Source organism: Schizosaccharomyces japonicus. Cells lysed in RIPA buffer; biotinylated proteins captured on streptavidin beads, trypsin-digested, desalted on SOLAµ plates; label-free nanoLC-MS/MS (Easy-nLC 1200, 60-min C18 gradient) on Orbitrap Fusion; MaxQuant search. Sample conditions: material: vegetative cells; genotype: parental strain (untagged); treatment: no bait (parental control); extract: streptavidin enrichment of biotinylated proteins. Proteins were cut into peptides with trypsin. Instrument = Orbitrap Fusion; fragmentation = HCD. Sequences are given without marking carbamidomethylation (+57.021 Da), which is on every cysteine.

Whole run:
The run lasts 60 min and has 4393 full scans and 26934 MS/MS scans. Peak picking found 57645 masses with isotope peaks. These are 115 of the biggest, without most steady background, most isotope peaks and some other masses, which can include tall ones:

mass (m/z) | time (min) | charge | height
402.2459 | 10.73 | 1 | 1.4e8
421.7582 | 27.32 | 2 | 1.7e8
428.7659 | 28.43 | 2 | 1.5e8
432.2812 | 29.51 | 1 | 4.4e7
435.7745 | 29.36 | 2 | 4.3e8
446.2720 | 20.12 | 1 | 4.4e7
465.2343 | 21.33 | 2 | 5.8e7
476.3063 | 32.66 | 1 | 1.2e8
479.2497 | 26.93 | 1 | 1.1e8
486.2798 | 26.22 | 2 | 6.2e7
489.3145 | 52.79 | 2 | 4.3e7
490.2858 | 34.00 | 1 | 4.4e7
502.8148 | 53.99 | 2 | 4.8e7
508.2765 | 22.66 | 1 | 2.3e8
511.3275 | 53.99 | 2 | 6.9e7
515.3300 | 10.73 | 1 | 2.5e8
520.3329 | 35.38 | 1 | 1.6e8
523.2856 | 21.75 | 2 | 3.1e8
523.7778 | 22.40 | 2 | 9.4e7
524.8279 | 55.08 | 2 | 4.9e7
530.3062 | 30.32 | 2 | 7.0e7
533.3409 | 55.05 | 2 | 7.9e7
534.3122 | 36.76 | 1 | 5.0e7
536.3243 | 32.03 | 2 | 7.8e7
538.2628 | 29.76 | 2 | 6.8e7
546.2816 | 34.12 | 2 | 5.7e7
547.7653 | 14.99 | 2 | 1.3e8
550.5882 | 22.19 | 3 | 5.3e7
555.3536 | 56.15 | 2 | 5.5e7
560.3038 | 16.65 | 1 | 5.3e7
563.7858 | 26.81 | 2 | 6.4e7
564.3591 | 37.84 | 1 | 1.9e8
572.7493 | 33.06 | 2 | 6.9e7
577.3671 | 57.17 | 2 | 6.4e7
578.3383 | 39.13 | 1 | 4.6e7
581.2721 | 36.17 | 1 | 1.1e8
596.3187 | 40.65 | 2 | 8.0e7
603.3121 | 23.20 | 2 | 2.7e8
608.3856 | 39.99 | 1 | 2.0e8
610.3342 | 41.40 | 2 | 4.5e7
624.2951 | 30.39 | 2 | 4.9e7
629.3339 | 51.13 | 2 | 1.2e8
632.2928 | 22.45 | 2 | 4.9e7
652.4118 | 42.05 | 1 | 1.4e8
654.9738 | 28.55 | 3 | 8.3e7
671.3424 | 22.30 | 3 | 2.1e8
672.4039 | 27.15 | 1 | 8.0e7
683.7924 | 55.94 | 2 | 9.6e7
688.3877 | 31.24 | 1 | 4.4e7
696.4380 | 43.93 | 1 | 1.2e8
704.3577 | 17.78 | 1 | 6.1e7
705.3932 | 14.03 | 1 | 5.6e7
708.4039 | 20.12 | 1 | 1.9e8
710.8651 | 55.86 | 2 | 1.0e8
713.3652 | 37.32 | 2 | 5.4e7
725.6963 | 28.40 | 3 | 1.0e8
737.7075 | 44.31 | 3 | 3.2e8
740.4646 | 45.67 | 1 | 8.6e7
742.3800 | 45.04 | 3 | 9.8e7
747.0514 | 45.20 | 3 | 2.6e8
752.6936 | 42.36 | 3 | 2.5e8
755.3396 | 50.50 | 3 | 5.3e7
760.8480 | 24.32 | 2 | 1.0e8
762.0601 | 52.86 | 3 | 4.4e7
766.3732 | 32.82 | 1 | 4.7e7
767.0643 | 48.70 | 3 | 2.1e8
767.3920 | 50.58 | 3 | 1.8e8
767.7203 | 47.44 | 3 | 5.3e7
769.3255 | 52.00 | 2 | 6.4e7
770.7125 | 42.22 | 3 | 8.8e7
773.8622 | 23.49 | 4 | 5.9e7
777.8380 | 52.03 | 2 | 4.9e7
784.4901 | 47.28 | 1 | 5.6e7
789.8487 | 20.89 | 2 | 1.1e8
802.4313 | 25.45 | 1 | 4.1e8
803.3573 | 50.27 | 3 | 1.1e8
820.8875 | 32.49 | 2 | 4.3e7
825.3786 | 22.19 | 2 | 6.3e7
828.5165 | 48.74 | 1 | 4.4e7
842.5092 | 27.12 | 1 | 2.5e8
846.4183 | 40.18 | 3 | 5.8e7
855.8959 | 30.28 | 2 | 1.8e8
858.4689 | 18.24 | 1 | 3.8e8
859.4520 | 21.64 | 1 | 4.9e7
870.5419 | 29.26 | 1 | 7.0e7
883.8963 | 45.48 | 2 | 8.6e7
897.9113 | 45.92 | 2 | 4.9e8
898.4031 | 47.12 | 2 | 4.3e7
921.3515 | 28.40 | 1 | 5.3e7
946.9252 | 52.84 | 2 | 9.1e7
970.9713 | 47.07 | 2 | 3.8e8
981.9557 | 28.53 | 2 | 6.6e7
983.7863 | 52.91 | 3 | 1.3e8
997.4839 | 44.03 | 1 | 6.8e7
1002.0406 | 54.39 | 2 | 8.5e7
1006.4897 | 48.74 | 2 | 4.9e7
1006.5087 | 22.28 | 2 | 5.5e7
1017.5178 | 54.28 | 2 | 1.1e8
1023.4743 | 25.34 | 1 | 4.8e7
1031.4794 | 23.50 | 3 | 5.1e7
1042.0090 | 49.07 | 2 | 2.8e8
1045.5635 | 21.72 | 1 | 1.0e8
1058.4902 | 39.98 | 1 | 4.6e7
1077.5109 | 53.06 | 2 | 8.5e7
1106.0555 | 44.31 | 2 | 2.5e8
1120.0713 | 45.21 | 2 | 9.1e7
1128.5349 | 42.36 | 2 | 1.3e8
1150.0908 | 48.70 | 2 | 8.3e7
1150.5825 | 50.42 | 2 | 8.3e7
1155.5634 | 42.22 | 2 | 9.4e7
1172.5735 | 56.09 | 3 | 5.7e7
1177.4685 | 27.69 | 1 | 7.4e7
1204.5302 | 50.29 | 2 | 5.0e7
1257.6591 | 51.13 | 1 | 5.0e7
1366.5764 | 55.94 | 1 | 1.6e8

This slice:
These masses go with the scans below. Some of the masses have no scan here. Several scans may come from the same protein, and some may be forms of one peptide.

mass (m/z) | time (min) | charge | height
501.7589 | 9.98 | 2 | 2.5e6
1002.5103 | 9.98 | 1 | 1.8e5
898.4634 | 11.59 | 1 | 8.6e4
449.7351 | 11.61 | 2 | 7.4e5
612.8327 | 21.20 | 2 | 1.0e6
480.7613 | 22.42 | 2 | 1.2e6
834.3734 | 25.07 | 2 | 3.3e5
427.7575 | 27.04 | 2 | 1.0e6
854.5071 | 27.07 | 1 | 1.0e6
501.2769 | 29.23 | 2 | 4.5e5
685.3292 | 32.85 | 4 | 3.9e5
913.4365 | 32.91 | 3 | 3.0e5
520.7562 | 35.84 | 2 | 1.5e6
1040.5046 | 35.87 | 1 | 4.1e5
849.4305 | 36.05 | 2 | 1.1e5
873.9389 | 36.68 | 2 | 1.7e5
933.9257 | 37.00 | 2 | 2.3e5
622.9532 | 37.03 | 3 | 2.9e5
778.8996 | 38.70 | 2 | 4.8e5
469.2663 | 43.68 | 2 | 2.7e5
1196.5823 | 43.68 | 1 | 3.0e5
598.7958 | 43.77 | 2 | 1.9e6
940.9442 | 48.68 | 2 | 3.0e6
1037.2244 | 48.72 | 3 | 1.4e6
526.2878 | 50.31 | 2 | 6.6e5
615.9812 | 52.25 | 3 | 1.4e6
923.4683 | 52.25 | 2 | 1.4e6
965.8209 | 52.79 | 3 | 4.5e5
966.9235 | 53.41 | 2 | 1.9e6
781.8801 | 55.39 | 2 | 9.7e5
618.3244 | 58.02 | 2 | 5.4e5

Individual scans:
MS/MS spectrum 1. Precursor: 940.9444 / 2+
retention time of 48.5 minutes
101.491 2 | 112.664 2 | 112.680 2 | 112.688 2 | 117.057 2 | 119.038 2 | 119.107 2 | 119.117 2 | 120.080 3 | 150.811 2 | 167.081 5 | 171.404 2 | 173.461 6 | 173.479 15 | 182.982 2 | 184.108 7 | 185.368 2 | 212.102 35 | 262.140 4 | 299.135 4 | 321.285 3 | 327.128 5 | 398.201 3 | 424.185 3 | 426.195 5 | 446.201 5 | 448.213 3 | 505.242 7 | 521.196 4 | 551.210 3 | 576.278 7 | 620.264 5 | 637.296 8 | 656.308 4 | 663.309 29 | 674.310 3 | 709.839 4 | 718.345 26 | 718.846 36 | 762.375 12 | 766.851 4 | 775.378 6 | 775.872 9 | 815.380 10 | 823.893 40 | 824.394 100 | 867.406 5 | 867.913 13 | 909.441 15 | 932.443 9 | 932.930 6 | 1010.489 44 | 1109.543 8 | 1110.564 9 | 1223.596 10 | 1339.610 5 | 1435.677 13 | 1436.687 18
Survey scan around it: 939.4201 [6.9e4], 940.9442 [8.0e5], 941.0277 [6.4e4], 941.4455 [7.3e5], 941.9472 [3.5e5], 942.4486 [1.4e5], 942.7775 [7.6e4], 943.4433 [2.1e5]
Ranked matches: {"FSPNPDNVTFVSAGWDK": "99%"}
Ion assignments: 1010.49 y9; 823.89 y15++; 718.85 y13++ iso1; 212.10 int. PN; 663.31 y6; 718.35 y13++; 1436.69 y13 iso1; 909.44 y8; 1435.68 y13; 762.38 y7; 1223.60 y11; 815.38 y15-NH3++; 932.44 precursor-NH3++; 1109.54 y10; 576.28 y5; 505.24 y4; 184.11 int. PN-CO; 775.38 y14++; 446.20 b4; 327.13 int. NPD; 426.20 int. PDNV; 867.41 y16++; 262.14 y2; 299.14 int. SPN; 709.84 y13-NH3++; 766.85 y14-NH3++; 674.31 int. PDNVTF; 120.08 immonium F; 448.21 y3

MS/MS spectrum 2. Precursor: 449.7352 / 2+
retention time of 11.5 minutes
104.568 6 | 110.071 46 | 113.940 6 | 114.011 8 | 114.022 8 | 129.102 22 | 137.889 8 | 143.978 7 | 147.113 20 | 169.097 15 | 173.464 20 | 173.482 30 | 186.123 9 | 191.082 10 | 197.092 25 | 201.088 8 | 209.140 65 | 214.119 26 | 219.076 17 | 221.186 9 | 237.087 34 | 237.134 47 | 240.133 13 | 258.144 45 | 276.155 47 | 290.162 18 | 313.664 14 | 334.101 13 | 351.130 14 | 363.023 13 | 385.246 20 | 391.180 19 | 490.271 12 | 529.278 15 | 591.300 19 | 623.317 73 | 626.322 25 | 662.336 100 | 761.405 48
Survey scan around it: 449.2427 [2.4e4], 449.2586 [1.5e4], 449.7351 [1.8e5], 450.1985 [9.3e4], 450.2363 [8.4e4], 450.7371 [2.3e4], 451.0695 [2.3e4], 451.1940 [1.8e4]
Ranked matches: {"HVASLDEK": "99%"}
Ion assignments: 662.34 y6; 623.32 b6; 209.14 a2; 761.41 y7; 237.13 b2; 276.16 y2; 110.07 immonium H; 258.14 y2-H2O; 129.10 y1-H2O; 147.11 y1; 391.18 y3; 591.30 y5; 290.16 b3-H2O; 490.27 b5-H2O

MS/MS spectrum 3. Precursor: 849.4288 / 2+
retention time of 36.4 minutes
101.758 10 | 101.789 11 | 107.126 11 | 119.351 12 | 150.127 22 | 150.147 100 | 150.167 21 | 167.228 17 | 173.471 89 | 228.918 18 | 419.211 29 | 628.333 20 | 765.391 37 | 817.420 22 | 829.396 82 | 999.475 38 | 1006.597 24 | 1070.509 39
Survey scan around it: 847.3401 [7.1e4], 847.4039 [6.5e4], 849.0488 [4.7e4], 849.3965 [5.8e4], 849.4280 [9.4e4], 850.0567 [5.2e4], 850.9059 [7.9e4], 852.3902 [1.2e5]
Ranked matches: {"AASDIAVAGLPPTDPM(+15.99)R": "90%"}
Ion assignments: 829.40 y7; 1070.51 y10; 999.48 y9; 765.39 y7-CH4SO; 419.21 y3; 628.33 b7

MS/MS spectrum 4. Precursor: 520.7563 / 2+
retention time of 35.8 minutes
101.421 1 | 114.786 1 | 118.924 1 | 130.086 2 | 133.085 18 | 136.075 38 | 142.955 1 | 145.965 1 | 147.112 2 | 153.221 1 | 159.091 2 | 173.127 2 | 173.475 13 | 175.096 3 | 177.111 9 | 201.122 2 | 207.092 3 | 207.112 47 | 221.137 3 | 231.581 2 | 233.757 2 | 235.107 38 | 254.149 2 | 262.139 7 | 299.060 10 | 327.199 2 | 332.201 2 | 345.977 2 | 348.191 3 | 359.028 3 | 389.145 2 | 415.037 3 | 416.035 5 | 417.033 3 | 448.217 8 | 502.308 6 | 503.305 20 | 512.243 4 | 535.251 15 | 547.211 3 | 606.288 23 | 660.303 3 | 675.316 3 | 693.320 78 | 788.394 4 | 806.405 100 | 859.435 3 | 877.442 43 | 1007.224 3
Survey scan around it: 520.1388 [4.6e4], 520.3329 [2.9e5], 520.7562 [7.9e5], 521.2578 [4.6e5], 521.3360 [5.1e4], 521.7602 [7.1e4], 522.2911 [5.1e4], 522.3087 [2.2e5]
Ranked matches: {"YALSASWDK": "99%"}
Ion assignments: 806.41 y7; 693.32 y6; 207.11 a2; 877.44 y8; 136.08 immonium Y; 235.11 b2; 606.29 y5; 535.25 y4; 448.22 y3; 262.14 y2; 788.39 y7-H2O; 512.24 precursor-NH3++; 348.19 b3; 859.44 y8-H2O; 201.12 int. LS; 389.15 int. SWD; 147.11 y1; 173.13 int. LS-CO; 159.09 immonium W; 130.09 y1-NH3

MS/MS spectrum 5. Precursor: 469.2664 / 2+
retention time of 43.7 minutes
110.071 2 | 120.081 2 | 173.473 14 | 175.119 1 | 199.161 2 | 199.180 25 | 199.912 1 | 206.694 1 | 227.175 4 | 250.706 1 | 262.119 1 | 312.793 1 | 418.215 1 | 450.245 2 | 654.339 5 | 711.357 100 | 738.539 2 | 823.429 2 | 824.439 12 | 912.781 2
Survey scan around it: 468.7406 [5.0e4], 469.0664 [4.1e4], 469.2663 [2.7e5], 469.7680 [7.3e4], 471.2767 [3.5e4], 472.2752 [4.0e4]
Ranked matches: {"LIGGFFQR": "99%"}
Ion assignments: 711.36 y6; 199.18 a2; 824.44 y7; 654.34 y5; 227.18 b2; 450.25 y3; 120.08 immonium F; 175.12 y1; 262.12 int. GGF

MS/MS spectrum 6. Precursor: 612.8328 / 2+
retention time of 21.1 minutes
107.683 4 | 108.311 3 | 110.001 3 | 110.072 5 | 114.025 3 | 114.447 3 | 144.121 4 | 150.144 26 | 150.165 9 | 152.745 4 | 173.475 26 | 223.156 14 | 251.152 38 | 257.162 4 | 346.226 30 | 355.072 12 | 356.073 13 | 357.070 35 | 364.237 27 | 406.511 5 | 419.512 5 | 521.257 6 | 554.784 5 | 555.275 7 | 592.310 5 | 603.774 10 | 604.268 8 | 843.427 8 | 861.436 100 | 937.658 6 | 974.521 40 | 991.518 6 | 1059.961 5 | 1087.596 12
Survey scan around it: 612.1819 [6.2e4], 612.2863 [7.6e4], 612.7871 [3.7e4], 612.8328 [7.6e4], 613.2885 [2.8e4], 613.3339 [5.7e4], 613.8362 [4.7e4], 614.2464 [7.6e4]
Ranked matches: {"HLIPTAATGESK": "90%"}
Ion assignments: 861.44 y9; 974.52 y10; 251.15 b2; 346.23 b3-H2O; 364.24 b3; 223.16 a2; 1087.60 y11; 843.43 y9-H2O; 991.52 b10; 521.26 y5; 110.07 immonium H

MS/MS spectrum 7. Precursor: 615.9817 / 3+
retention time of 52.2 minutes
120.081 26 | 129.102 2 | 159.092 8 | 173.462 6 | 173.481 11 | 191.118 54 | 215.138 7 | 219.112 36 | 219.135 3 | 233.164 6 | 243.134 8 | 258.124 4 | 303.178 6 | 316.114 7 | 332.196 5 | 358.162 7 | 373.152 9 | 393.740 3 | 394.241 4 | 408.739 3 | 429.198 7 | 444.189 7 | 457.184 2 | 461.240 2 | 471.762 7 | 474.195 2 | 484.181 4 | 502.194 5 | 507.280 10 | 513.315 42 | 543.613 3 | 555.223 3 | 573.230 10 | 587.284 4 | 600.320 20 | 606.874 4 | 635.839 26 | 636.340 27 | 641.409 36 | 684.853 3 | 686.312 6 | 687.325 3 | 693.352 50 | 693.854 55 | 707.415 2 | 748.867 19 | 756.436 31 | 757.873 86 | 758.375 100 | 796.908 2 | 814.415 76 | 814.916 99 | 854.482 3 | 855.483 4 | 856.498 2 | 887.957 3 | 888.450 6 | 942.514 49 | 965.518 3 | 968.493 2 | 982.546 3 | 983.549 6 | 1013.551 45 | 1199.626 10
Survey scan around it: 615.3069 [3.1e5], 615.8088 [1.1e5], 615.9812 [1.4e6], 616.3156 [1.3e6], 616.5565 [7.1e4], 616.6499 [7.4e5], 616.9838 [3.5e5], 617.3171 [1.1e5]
Ranked matches: {"AFIEDAWAWDKPIAGR": "99%"}
Ion assignments: 758.38 y13++ iso1; 814.92 y14++ iso1; 757.87 y13++; 814.42 y14++; 693.85 y12++ iso1; 191.12 a2; 693.35 y12++; 942.51 y8; 1013.55 y9; 513.32 y5; 641.41 y6; 219.11 b2; 756.44 y7; 636.34 y11++ iso1; 120.08 immonium F; 635.84 y11++; 600.32 y10++; 748.87 y13-H2O++; 507.28 y9++; 1199.63 y10; 373.15 int. DAW; 159.09 immonium W; 243.13 int. IE; 358.16 int. IED; 316.11 int. EDA; 471.76 y8++; 444.19 int. DAWA; 429.20 int. IEDA; 215.14 int. IE-CO; 303.18 y3; 502.19 int. EDAW; 332.20 b3; 258.12 int. AW; 887.96 y15++; 461.24 b4

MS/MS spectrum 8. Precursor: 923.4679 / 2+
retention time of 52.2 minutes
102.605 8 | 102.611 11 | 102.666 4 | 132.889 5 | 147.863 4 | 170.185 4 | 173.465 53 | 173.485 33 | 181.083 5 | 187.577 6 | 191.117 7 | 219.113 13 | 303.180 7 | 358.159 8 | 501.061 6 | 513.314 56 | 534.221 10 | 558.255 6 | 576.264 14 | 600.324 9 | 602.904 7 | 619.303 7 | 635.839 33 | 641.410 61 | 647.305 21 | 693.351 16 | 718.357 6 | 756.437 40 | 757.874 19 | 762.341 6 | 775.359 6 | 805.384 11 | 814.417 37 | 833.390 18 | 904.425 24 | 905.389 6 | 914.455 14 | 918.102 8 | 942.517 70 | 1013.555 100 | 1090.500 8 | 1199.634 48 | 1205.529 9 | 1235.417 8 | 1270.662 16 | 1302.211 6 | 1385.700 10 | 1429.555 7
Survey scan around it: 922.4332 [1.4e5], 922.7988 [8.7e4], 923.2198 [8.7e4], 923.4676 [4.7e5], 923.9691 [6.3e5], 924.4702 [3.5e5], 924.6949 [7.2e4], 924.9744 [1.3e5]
Same neutral mass as scan 7, in a different charge state and at about the same time. Shared peaks include scan 7's y8, y9, y10, y10++, y11++, y12++, y13++ and y14++.
Ranked matches: {"AFIEDAWAWDKPIAGR": "99%"}
Ion assignments: 1013.56 y9; 942.52 y8; 641.41 y6; 513.31 y5; 1199.63 y10; 756.44 y7; 814.42 y14++; 635.84 y11++; 904.43 b8; 647.31 b6; 757.87 y13++; 833.39 b7; 1270.66 y11; 693.35 y12++; 576.26 b5; 219.11 b2; 805.38 a7; 1385.70 y12; 600.32 y10++; 1205.53 b10; 1090.50 b9; 358.16 int. IED; 303.18 y3; 191.12 a2; 558.26 b5-H2O

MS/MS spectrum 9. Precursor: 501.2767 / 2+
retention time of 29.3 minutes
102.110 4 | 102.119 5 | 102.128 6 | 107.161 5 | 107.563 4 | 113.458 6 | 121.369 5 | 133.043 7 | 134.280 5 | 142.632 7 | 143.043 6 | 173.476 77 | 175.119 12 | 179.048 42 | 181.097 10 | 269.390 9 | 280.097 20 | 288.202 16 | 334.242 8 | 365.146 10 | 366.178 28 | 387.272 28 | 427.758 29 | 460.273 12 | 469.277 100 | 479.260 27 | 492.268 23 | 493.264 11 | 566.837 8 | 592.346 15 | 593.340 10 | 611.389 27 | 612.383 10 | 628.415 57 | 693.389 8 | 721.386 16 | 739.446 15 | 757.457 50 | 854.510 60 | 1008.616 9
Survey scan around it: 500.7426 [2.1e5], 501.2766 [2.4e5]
Ranked matches: {"M(+15.99)PEQLVLR": "99%"}
Ion assignments: 469.28 precursor-CH4SO++; 854.51 y7; 628.42 y5; 757.46 y6; 427.76 y7++; 387.27 y3; 611.39 y5-NH3; 492.27 precursor-H2O++; 288.20 y2; 739.45 y6-H2O; 175.12 y1; 181.10 b2-CH4SO

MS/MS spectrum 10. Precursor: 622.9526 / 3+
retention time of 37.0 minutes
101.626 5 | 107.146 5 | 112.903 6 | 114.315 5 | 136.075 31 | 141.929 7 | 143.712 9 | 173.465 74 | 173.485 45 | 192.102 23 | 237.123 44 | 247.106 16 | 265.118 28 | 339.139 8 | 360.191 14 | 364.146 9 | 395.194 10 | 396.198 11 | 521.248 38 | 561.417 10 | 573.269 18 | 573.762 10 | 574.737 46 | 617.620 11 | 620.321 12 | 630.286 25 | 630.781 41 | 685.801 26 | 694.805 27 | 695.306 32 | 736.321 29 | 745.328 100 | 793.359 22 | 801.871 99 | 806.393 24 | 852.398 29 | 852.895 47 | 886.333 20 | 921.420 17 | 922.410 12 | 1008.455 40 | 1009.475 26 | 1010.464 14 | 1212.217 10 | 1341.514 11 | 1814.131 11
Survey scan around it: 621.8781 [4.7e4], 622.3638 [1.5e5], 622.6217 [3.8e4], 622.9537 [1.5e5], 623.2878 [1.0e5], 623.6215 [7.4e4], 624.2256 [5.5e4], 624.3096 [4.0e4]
Ranked matches: {"YTITEGGHSDWVSCVR": "99%"}
Ion assignments: 745.33 y13++; 801.87 y14++; 852.90 y15++ iso1; 237.12 a2; 1008.46 y8; 521.25 y4; 695.31 y12++ iso1; 136.08 immonium Y; 736.32 y13-H2O++; 852.40 y15++; 265.12 b2; 694.81 y12++; 685.80 y12-H2O++; 630.29 y11++; 806.39 y6; 793.36 y14-NH3++; 573.27 y9++; 921.42 y7; 247.11 b2-H2O; 360.19 b3-H2O; 620.32 y5; 395.19 y6-NH3++; 339.14 int. GGHS

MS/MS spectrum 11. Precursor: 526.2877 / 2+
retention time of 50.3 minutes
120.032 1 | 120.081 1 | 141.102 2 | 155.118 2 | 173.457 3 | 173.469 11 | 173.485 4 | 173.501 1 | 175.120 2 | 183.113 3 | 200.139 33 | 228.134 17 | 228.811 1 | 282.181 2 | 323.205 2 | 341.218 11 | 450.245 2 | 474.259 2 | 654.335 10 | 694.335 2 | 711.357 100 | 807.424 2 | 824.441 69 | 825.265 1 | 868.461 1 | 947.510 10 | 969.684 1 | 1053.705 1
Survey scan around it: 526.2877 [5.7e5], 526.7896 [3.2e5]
Compared with scan 5, this peptide measures about 114.04 Da heavier. The peaks in common include scan 5's y1, y3, y5, y6 and y7. Shifted by that mass: scan 5's b2 to 341.22 (b3 here).
Ranked matches: {"NLIGGFFQR": "99%"}
Ion assignments: 711.36 y6; 824.44 y7; 200.14 a2; 228.13 b2; 341.22 b3; 654.34 y5; 694.34 y6-NH3; 450.25 y3; 323.21 b3-H2O; 175.12 y1; 120.08 immonium F

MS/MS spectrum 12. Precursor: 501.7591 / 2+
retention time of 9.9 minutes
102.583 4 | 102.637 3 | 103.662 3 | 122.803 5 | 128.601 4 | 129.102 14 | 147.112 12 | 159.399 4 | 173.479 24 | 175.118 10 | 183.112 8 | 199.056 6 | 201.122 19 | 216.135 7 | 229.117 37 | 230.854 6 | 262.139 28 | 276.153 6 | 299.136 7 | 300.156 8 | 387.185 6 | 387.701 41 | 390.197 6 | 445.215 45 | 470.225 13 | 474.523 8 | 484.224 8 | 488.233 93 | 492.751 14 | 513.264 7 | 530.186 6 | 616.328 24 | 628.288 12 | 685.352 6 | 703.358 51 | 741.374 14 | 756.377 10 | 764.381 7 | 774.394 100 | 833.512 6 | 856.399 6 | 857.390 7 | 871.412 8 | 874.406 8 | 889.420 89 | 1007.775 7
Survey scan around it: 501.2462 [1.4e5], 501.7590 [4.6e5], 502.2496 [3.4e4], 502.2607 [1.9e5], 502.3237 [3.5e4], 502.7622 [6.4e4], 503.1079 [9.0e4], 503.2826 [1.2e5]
Ranked matches: {"LDASKPEDK": "99%"}
Ion assignments: 774.39 y7; 488.23 y4; 889.42 y8; 703.36 y6; 445.22 y8++; 387.70 y7++; 229.12 b2; 262.14 y2; 616.33 y5; 201.12 a2; 129.10 y1-H2O; 741.37 b7; 492.75 precursor-H2O++; 470.23 y4-H2O; 147.11 y1; 300.16 b3; 871.41 y8-H2O; 216.14 int. SK; 685.35 y6-H2O; 856.40 b8; 387.19 b4

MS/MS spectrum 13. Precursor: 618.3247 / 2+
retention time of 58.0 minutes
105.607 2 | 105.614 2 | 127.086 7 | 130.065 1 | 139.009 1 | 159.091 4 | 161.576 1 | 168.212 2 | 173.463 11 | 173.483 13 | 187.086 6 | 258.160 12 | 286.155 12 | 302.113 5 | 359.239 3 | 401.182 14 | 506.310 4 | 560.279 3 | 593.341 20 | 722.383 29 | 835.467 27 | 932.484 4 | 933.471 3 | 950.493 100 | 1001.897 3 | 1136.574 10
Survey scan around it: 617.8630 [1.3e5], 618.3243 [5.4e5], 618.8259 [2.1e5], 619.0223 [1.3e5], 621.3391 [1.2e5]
Ranked matches: {"VWDLESFALR": "99%"}
Ion assignments: 950.49 y8; 722.38 y6; 835.47 y7; 593.34 y5; 401.18 b3; 258.16 a2; 286.16 b2; 1136.57 y9; 302.11 int. WD; 506.31 y4; 932.48 y8-H2O; 159.09 immonium W; 933.47 y8-NH3; 560.28 y9-NH3++; 359.24 y3

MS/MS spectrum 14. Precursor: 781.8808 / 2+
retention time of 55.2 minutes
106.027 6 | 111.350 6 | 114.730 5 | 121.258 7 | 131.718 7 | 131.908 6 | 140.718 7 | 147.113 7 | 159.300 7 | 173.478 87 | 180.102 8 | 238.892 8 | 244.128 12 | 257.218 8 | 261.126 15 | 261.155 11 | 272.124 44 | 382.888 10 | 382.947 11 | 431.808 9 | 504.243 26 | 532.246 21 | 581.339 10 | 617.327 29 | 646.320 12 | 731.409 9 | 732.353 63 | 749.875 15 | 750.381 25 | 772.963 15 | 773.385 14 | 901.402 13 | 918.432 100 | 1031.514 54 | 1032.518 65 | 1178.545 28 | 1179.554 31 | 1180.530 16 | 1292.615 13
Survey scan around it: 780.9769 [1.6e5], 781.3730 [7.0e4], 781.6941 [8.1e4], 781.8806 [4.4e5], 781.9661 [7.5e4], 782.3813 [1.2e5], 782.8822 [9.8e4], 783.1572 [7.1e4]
Ranked matches: {"DGVLM(+15.99)LWDLNENK": "99%"}
Ion assignments: 918.43 y7; 1032.52 y8 iso1; 732.35 y6; 1031.51 y8; 272.12 b3; 1179.55 y9 iso1; 617.33 y5; 1178.55 y9; 504.24 y4; 750.38 precursor-CH4SO++ iso1; 532.25 b5; 749.88 precursor-CH4SO++; 261.13 int. LM(+15.99); 901.40 y7-NH3; 244.13 a3; 646.32 y10++; 261.16 y2; 147.11 y1

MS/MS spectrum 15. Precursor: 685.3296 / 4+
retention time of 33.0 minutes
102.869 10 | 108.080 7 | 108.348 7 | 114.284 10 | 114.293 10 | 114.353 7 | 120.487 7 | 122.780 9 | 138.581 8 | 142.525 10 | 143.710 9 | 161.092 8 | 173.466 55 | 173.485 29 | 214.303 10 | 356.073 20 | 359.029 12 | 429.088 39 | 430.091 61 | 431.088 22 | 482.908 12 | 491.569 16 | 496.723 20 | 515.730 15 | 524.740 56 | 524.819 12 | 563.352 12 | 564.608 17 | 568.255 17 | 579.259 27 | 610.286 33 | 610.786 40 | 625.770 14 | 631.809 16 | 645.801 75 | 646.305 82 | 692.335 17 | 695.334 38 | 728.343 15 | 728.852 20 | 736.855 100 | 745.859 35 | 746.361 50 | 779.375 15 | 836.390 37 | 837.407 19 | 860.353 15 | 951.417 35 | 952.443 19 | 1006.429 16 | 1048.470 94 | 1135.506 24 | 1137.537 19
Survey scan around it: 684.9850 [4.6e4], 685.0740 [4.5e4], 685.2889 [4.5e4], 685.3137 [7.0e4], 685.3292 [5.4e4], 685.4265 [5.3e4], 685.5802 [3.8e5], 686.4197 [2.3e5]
Ranked matches: {"TTHHGHTGYINAVTISPDGSLCASGGK": "90%"}
Ion assignments: 736.86 b14-H2O++; 1048.47 y11; 646.31 b12++ iso1; 645.80 b12++; 524.74 y11++; 746.36 b14++ iso1; 610.79 b11++ iso1; 695.33 b13++; 836.39 y9; 951.42 y10; 745.86 b14++; 610.29 b11++; 579.26 y6; 1135.51 y12; 496.72 b9++; 837.41 b16-NH3++; 568.26 y12++; 692.34 y7; 779.38 y8; 515.73 y11-H2O++

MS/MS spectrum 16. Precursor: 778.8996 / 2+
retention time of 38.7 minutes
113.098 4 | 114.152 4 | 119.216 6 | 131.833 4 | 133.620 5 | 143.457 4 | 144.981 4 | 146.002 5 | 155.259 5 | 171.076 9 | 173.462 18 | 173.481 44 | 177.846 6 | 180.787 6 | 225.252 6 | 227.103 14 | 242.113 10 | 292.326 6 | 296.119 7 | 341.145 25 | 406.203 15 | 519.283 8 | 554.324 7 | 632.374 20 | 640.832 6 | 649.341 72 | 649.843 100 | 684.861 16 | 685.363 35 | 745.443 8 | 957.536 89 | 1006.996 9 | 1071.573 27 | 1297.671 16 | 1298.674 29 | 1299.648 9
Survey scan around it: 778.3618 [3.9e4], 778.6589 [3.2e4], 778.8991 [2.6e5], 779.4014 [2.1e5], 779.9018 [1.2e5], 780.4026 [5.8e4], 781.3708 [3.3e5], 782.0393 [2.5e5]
Ranked matches: {"STAPENPDILLSGSR": "99%"}
Ion assignments: 649.84 y12++ iso1; 957.54 y9; 649.34 y12++; 1071.57 y10; 341.15 int. PEN; 632.37 y6; 1297.67 y12; 684.86 y13++; 406.20 y4; 227.10 int. PE; 242.11 b3-H2O; 171.08 b2-H2O; 519.28 y5; 745.44 y7; 640.83 y12-NH3++

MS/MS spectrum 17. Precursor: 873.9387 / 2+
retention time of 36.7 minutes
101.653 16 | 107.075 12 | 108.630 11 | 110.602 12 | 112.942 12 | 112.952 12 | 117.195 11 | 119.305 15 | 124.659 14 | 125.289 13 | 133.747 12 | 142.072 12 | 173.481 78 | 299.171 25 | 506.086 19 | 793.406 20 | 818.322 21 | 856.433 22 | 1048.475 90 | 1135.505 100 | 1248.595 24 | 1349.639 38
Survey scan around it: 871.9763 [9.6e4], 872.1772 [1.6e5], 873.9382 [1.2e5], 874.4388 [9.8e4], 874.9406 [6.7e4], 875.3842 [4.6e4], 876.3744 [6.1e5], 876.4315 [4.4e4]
Ranked matches: {"INAVTISPDGSLCASGGK": "90%"}
Ion assignments: 1135.51 y12; 1048.48 y11; 1349.64 y14; 299.17 b3; 1248.60 y13

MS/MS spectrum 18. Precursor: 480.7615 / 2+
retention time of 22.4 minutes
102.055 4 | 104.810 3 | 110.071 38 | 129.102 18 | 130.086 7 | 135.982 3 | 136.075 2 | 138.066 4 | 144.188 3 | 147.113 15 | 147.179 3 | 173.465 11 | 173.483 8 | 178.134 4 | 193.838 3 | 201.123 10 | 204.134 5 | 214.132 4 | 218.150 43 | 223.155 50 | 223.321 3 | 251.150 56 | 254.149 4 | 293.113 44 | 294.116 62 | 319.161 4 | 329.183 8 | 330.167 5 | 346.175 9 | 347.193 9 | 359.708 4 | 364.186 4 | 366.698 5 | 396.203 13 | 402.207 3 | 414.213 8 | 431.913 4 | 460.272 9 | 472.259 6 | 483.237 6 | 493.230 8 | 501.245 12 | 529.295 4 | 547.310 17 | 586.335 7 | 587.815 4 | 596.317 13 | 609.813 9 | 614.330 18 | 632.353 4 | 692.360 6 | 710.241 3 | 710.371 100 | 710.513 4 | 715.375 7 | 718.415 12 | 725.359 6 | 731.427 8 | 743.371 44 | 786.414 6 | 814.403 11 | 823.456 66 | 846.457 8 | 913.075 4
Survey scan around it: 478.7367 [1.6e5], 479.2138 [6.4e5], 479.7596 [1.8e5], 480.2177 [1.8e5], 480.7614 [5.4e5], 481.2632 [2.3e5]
Ranked matches: {"HLYSLEAK": "99%"}
Ion assignments: 710.37 y6; 823.46 y7; 251.15 b2; 223.16 a2; 743.37 b6; 218.15 y2; 110.07 immonium H; 129.10 y1-H2O; 614.33 b5; 547.31 y5; 147.11 y1; 396.20 b3-H2O; 596.32 b5-H2O; 501.25 b4; 814.40 b7; 201.12 y2-NH3; 460.27 y4; 347.19 y3; 346.18 int. LYS-H2O; 493.23 int. YSLE; 329.18 y3-H2O; 414.21 b3; 586.34 a5; 715.38 a6; 130.09 y1-NH3; 483.24 b4-H2O; 786.41 a7; 725.36 b6-H2O; 692.36 y6-H2O; 330.17 y3-NH3; 102.06 immonium E; 529.30 y5-H2O; 364.19 int. LYS; 136.08 immonium Y

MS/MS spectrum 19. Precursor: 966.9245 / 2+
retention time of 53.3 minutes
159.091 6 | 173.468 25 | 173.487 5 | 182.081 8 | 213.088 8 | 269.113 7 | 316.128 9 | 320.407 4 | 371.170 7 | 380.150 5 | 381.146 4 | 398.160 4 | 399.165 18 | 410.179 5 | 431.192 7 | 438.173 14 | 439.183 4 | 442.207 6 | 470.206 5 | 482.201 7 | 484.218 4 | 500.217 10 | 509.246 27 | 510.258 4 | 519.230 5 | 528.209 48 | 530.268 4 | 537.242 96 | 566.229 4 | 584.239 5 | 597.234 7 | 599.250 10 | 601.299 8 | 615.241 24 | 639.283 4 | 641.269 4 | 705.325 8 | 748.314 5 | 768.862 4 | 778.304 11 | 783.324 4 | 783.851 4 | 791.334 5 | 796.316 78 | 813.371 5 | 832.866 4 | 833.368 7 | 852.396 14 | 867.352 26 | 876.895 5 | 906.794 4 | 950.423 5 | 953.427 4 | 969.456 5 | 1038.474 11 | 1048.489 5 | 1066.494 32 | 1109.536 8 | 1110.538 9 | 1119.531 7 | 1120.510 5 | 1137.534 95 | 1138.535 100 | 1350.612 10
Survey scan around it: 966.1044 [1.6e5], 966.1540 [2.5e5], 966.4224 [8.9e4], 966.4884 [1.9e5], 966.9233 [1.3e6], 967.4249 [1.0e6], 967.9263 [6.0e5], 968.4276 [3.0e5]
Ranked matches: {"GQDHVPAFDVAPDWESY": "99%"}
Ion assignments: 1138.54 b11 iso1; 537.24 b5; 1137.53 b11; 796.32 y6; 528.21 int. PDWE; 1066.49 b10; 509.25 a5; 867.35 y7; 615.24 int. PDWES; 399.17 int. PDW; 852.40 b8; 438.17 b4; 778.30 y6-H2O; 316.13 int. WE; 1110.54 a11 iso1; 213.09 int. PD; 601.30 int. PAFDVA; 1109.54 a11; 705.33 b7; 182.08 y1; 269.11 y2; 1119.53 b11-H2O; 431.19 int. PAFD; 833.37 b15++ iso1; 159.09 immonium W; 380.15 y3-H2O; 584.24 y4; 470.21 int. APDW; 1120.51 b11-NH3; 410.18 a4; 1048.49 b10-H2O; 519.23 b5-H2O; 484.22 b9++; 398.16 y3; 832.87 b15++; 566.23 y4-H2O

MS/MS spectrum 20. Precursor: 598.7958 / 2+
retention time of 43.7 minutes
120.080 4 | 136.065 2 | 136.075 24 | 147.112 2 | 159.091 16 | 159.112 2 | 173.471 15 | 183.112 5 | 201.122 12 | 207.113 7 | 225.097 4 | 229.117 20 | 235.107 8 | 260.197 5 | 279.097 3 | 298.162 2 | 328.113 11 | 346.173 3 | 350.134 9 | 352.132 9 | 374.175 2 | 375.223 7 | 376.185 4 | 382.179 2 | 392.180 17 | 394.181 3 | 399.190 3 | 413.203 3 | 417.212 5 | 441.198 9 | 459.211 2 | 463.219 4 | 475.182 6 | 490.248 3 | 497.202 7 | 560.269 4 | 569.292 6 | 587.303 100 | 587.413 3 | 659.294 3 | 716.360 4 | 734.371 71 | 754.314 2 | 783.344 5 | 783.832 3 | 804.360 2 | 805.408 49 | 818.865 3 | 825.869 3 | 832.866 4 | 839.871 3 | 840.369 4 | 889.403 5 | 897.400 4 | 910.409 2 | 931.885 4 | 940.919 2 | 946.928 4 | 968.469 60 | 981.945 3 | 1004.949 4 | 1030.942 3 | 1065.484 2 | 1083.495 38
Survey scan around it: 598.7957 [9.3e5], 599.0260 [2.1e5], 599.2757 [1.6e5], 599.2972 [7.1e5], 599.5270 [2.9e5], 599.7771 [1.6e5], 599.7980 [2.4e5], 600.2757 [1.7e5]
Ranked matches: {"IDYAFPDDLK": "99%"}
Ion assignments: 587.30 y5; 734.37 y6; 968.47 y8; 805.41 y7; 1083.50 y9; 136.08 immonium Y; 229.12 b2; 392.18 b3; 201.12 a2; 328.11 int. PDD; 441.20 int. PDDL; 350.13 int. DYA; 235.11 int. YA; 497.20 int. DYAF; 375.22 y3; 207.11 int. YA-CO; 569.29 y5-H2O; 475.18 int. FPDD; 260.20 y2; 716.36 y6-H2O; 120.08 immonium F; 463.22 b4; 490.25 y4; 279.10 int. DY; 1065.48 y9-H2O; 147.11 y1; 804.36 b7-H2O

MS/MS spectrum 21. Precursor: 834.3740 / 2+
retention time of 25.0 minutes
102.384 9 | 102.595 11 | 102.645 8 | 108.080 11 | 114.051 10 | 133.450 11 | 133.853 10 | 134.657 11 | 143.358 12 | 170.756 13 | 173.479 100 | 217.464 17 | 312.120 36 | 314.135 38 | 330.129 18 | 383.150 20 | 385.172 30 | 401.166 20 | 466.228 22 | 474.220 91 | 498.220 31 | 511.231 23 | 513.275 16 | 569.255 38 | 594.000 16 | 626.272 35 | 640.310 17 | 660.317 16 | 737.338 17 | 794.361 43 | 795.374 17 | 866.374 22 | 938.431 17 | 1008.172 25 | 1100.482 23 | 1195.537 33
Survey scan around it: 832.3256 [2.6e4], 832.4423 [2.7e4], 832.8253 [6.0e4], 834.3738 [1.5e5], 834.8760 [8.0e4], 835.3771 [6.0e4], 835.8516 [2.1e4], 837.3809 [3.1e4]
Ranked matches: {"EEAAPAPAEAEQPTDAA": "90%"}
Ion assignments: 474.22 y5; 314.14 int. PTD; 569.26 b6; 312.12 b3-H2O; 498.22 b5; 385.17 int. PTDA; 866.37 b9; 466.23 int. PAPAE; 383.15 b4-H2O; 401.17 b4; 330.13 b3; 737.34 b8

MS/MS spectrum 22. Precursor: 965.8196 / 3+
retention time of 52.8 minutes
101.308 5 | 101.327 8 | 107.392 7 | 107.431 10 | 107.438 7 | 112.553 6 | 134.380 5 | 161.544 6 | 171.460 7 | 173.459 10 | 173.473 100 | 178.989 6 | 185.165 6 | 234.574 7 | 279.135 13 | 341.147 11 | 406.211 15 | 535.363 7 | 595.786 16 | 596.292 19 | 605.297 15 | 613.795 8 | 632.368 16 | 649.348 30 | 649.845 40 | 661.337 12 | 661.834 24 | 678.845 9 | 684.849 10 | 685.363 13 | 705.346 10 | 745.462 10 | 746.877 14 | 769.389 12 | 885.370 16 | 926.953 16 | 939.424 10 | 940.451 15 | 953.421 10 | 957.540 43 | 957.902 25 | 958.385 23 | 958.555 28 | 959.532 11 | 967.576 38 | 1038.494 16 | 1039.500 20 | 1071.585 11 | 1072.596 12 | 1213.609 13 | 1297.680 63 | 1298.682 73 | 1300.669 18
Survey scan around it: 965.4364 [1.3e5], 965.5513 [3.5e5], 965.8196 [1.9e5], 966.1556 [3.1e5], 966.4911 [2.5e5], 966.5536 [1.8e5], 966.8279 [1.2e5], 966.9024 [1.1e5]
Compared with scan 16, the neutral mass is about 1338.65 Da heavier. Shared peaks include that scan's y4, y6, y9, y10, y12, y12++ and y13++.
Ranked matches: {"ATLEGHSGWVTSLSTAPENPDILLSGSR": "90%"}
Ion assignments: 1298.68 y12 iso1; 1297.68 y12; 957.54 y9; 649.85 y12++ iso1; 649.35 y12++; 1039.50 b10 iso1; 1038.49 b10; 632.37 y6; 406.21 y4; 1072.60 y10 iso1; 661.34 b13-H2O++; 341.15 int. PEN; 1071.59 y10; 745.46 y7; 939.42 b9; 684.85 y13++; 613.80 b12++

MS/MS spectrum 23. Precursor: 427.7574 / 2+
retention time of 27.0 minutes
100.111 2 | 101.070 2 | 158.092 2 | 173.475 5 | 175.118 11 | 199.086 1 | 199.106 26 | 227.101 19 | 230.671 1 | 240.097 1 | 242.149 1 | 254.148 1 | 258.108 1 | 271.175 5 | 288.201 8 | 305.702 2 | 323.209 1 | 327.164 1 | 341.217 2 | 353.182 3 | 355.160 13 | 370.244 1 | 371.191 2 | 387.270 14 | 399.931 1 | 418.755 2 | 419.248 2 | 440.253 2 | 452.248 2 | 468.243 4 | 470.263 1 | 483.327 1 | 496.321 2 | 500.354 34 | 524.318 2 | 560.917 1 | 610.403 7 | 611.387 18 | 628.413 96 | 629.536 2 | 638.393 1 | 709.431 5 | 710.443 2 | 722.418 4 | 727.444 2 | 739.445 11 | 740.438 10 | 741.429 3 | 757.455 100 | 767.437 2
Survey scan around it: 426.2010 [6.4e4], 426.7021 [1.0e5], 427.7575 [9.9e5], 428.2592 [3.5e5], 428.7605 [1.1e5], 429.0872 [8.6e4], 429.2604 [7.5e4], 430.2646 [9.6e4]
Against scan 9, this peptide measures about 147.04 Da lighter. Recurring here: that scan's y1, y2, y3, y5 and y6.
Ranked matches: {"PEQLVLR": "99%"}
Ion assignments: 757.46 y6; 628.41 y5; 500.35 y4; 199.11 a2; 227.10 b2; 611.39 y5-NH3; 387.27 y3; 355.16 b3; 175.12 y1; 739.45 y6-H2O; 288.20 y2; 271.18 y2-NH3; 468.24 b4; 353.18 int. EQL-H2O; 371.19 int. EQL; 419.25 precursor-NH3++; 341.22 int. QLV; 101.07 immonium Q; 418.76 precursor-H2O++; 158.09 y1-NH3; 370.24 y3-NH3; 483.33 y4-NH3; 240.10 int. EQ-H2O; 242.15 int. QL; 258.11 int. EQ; 327.16 a3

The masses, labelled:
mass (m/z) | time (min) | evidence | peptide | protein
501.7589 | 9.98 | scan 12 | LDASKPEDK | Translation elongation factor EF-1 gamma subunit (B6JZH7)
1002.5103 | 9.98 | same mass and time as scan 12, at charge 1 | LDASKPEDK | Translation elongation factor EF-1 gamma subunit (B6JZH7)
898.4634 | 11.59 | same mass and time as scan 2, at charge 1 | HVASLDEK | rad25
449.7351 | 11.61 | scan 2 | HVASLDEK | rad25
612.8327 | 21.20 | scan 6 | HLIPTAATGESK | rad25
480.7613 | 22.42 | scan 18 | HLYSLEAK | cpc2
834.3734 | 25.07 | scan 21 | EEAAPAPAEAEQPTDAA | rad25
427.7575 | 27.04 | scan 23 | PEQLVLR | cpc2
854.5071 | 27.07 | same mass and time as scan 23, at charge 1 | PEQLVLR | cpc2
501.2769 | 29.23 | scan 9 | M(+15.99)PEQLVLR | cpc2
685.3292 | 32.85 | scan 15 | TTHHGHTGYINAVTISPDGSLCASGGK | cpc2
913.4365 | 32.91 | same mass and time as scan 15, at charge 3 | TTHHGHTGYINAVTISPDGSLCASGGK | cpc2
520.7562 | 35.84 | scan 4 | YALSASWDK | cpc2
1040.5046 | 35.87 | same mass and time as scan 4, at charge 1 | YALSASWDK | cpc2
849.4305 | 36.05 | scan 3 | AASDIAVAGLPPTDPM(+15.99)R | rad25
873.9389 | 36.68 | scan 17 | INAVTISPDGSLCASGGK | cpc2
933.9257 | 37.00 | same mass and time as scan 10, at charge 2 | YTITEGGHSDWVSCVR | cpc2
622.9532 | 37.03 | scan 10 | YTITEGGHSDWVSCVR | cpc2
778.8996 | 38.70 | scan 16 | STAPENPDILLSGSR | cpc2
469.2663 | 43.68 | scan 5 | LIGGFFQR | Translation elongation factor EF-1 gamma subunit (B6JZH7)
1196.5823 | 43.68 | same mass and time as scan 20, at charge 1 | IDYAFPDDLK | Translation elongation factor EF-1 gamma subunit (B6JZH7)
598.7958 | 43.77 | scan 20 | IDYAFPDDLK | Translation elongation factor EF-1 gamma subunit (B6JZH7)
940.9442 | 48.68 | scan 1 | FSPNPDNVTFVSAGWDK | cpc2
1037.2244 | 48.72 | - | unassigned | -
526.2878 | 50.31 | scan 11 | NLIGGFFQR | Translation elongation factor EF-1 gamma subunit (B6JZH7)
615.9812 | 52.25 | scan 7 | AFIEDAWAWDKPIAGR | Translation elongation factor EF-1 gamma subunit (B6JZH7)
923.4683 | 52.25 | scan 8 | AFIEDAWAWDKPIAGR | Translation elongation factor EF-1 gamma subunit (B6JZH7)
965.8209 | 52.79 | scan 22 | ATLEGHSGWVTSLSTAPENPDILLSGSR | cpc2
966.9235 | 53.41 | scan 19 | GQDHVPAFDVAPDWESY | Translation elongation factor EF-1 gamma subunit (B6JZH7)
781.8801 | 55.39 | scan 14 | DGVLM(+15.99)LWDLNENK | cpc2
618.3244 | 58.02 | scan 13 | VWDLESFALR | cpc2

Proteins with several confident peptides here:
- Scans 1, 4, 9, 10, 13, 14, 15, 16, 17, 18, 22 and 23: 12 peptides of RACK1 Cpc2 (cpc2, B6K8C2). These scans cover residues 1-36, 77-85, 140-172 and 176-233 of its 314 residues.
- Scans 2, 3, 6 and 21: 4 peptides of 14-3-3 family protein Rad25 (rad25, B6K0L9). These scans cover residues 30-37, 108-119, 155-171 and 243-259 of its 259 residues.
- Scans 5, 7, 8, 11, 12, 19 and 20: 6 peptides of Translation elongation factor EF-1 gamma subunit (SJAG_02017, B6JZH7). These scans cover residues 296-305, 313-321, 352-368 and 373-397 of its 406 residues.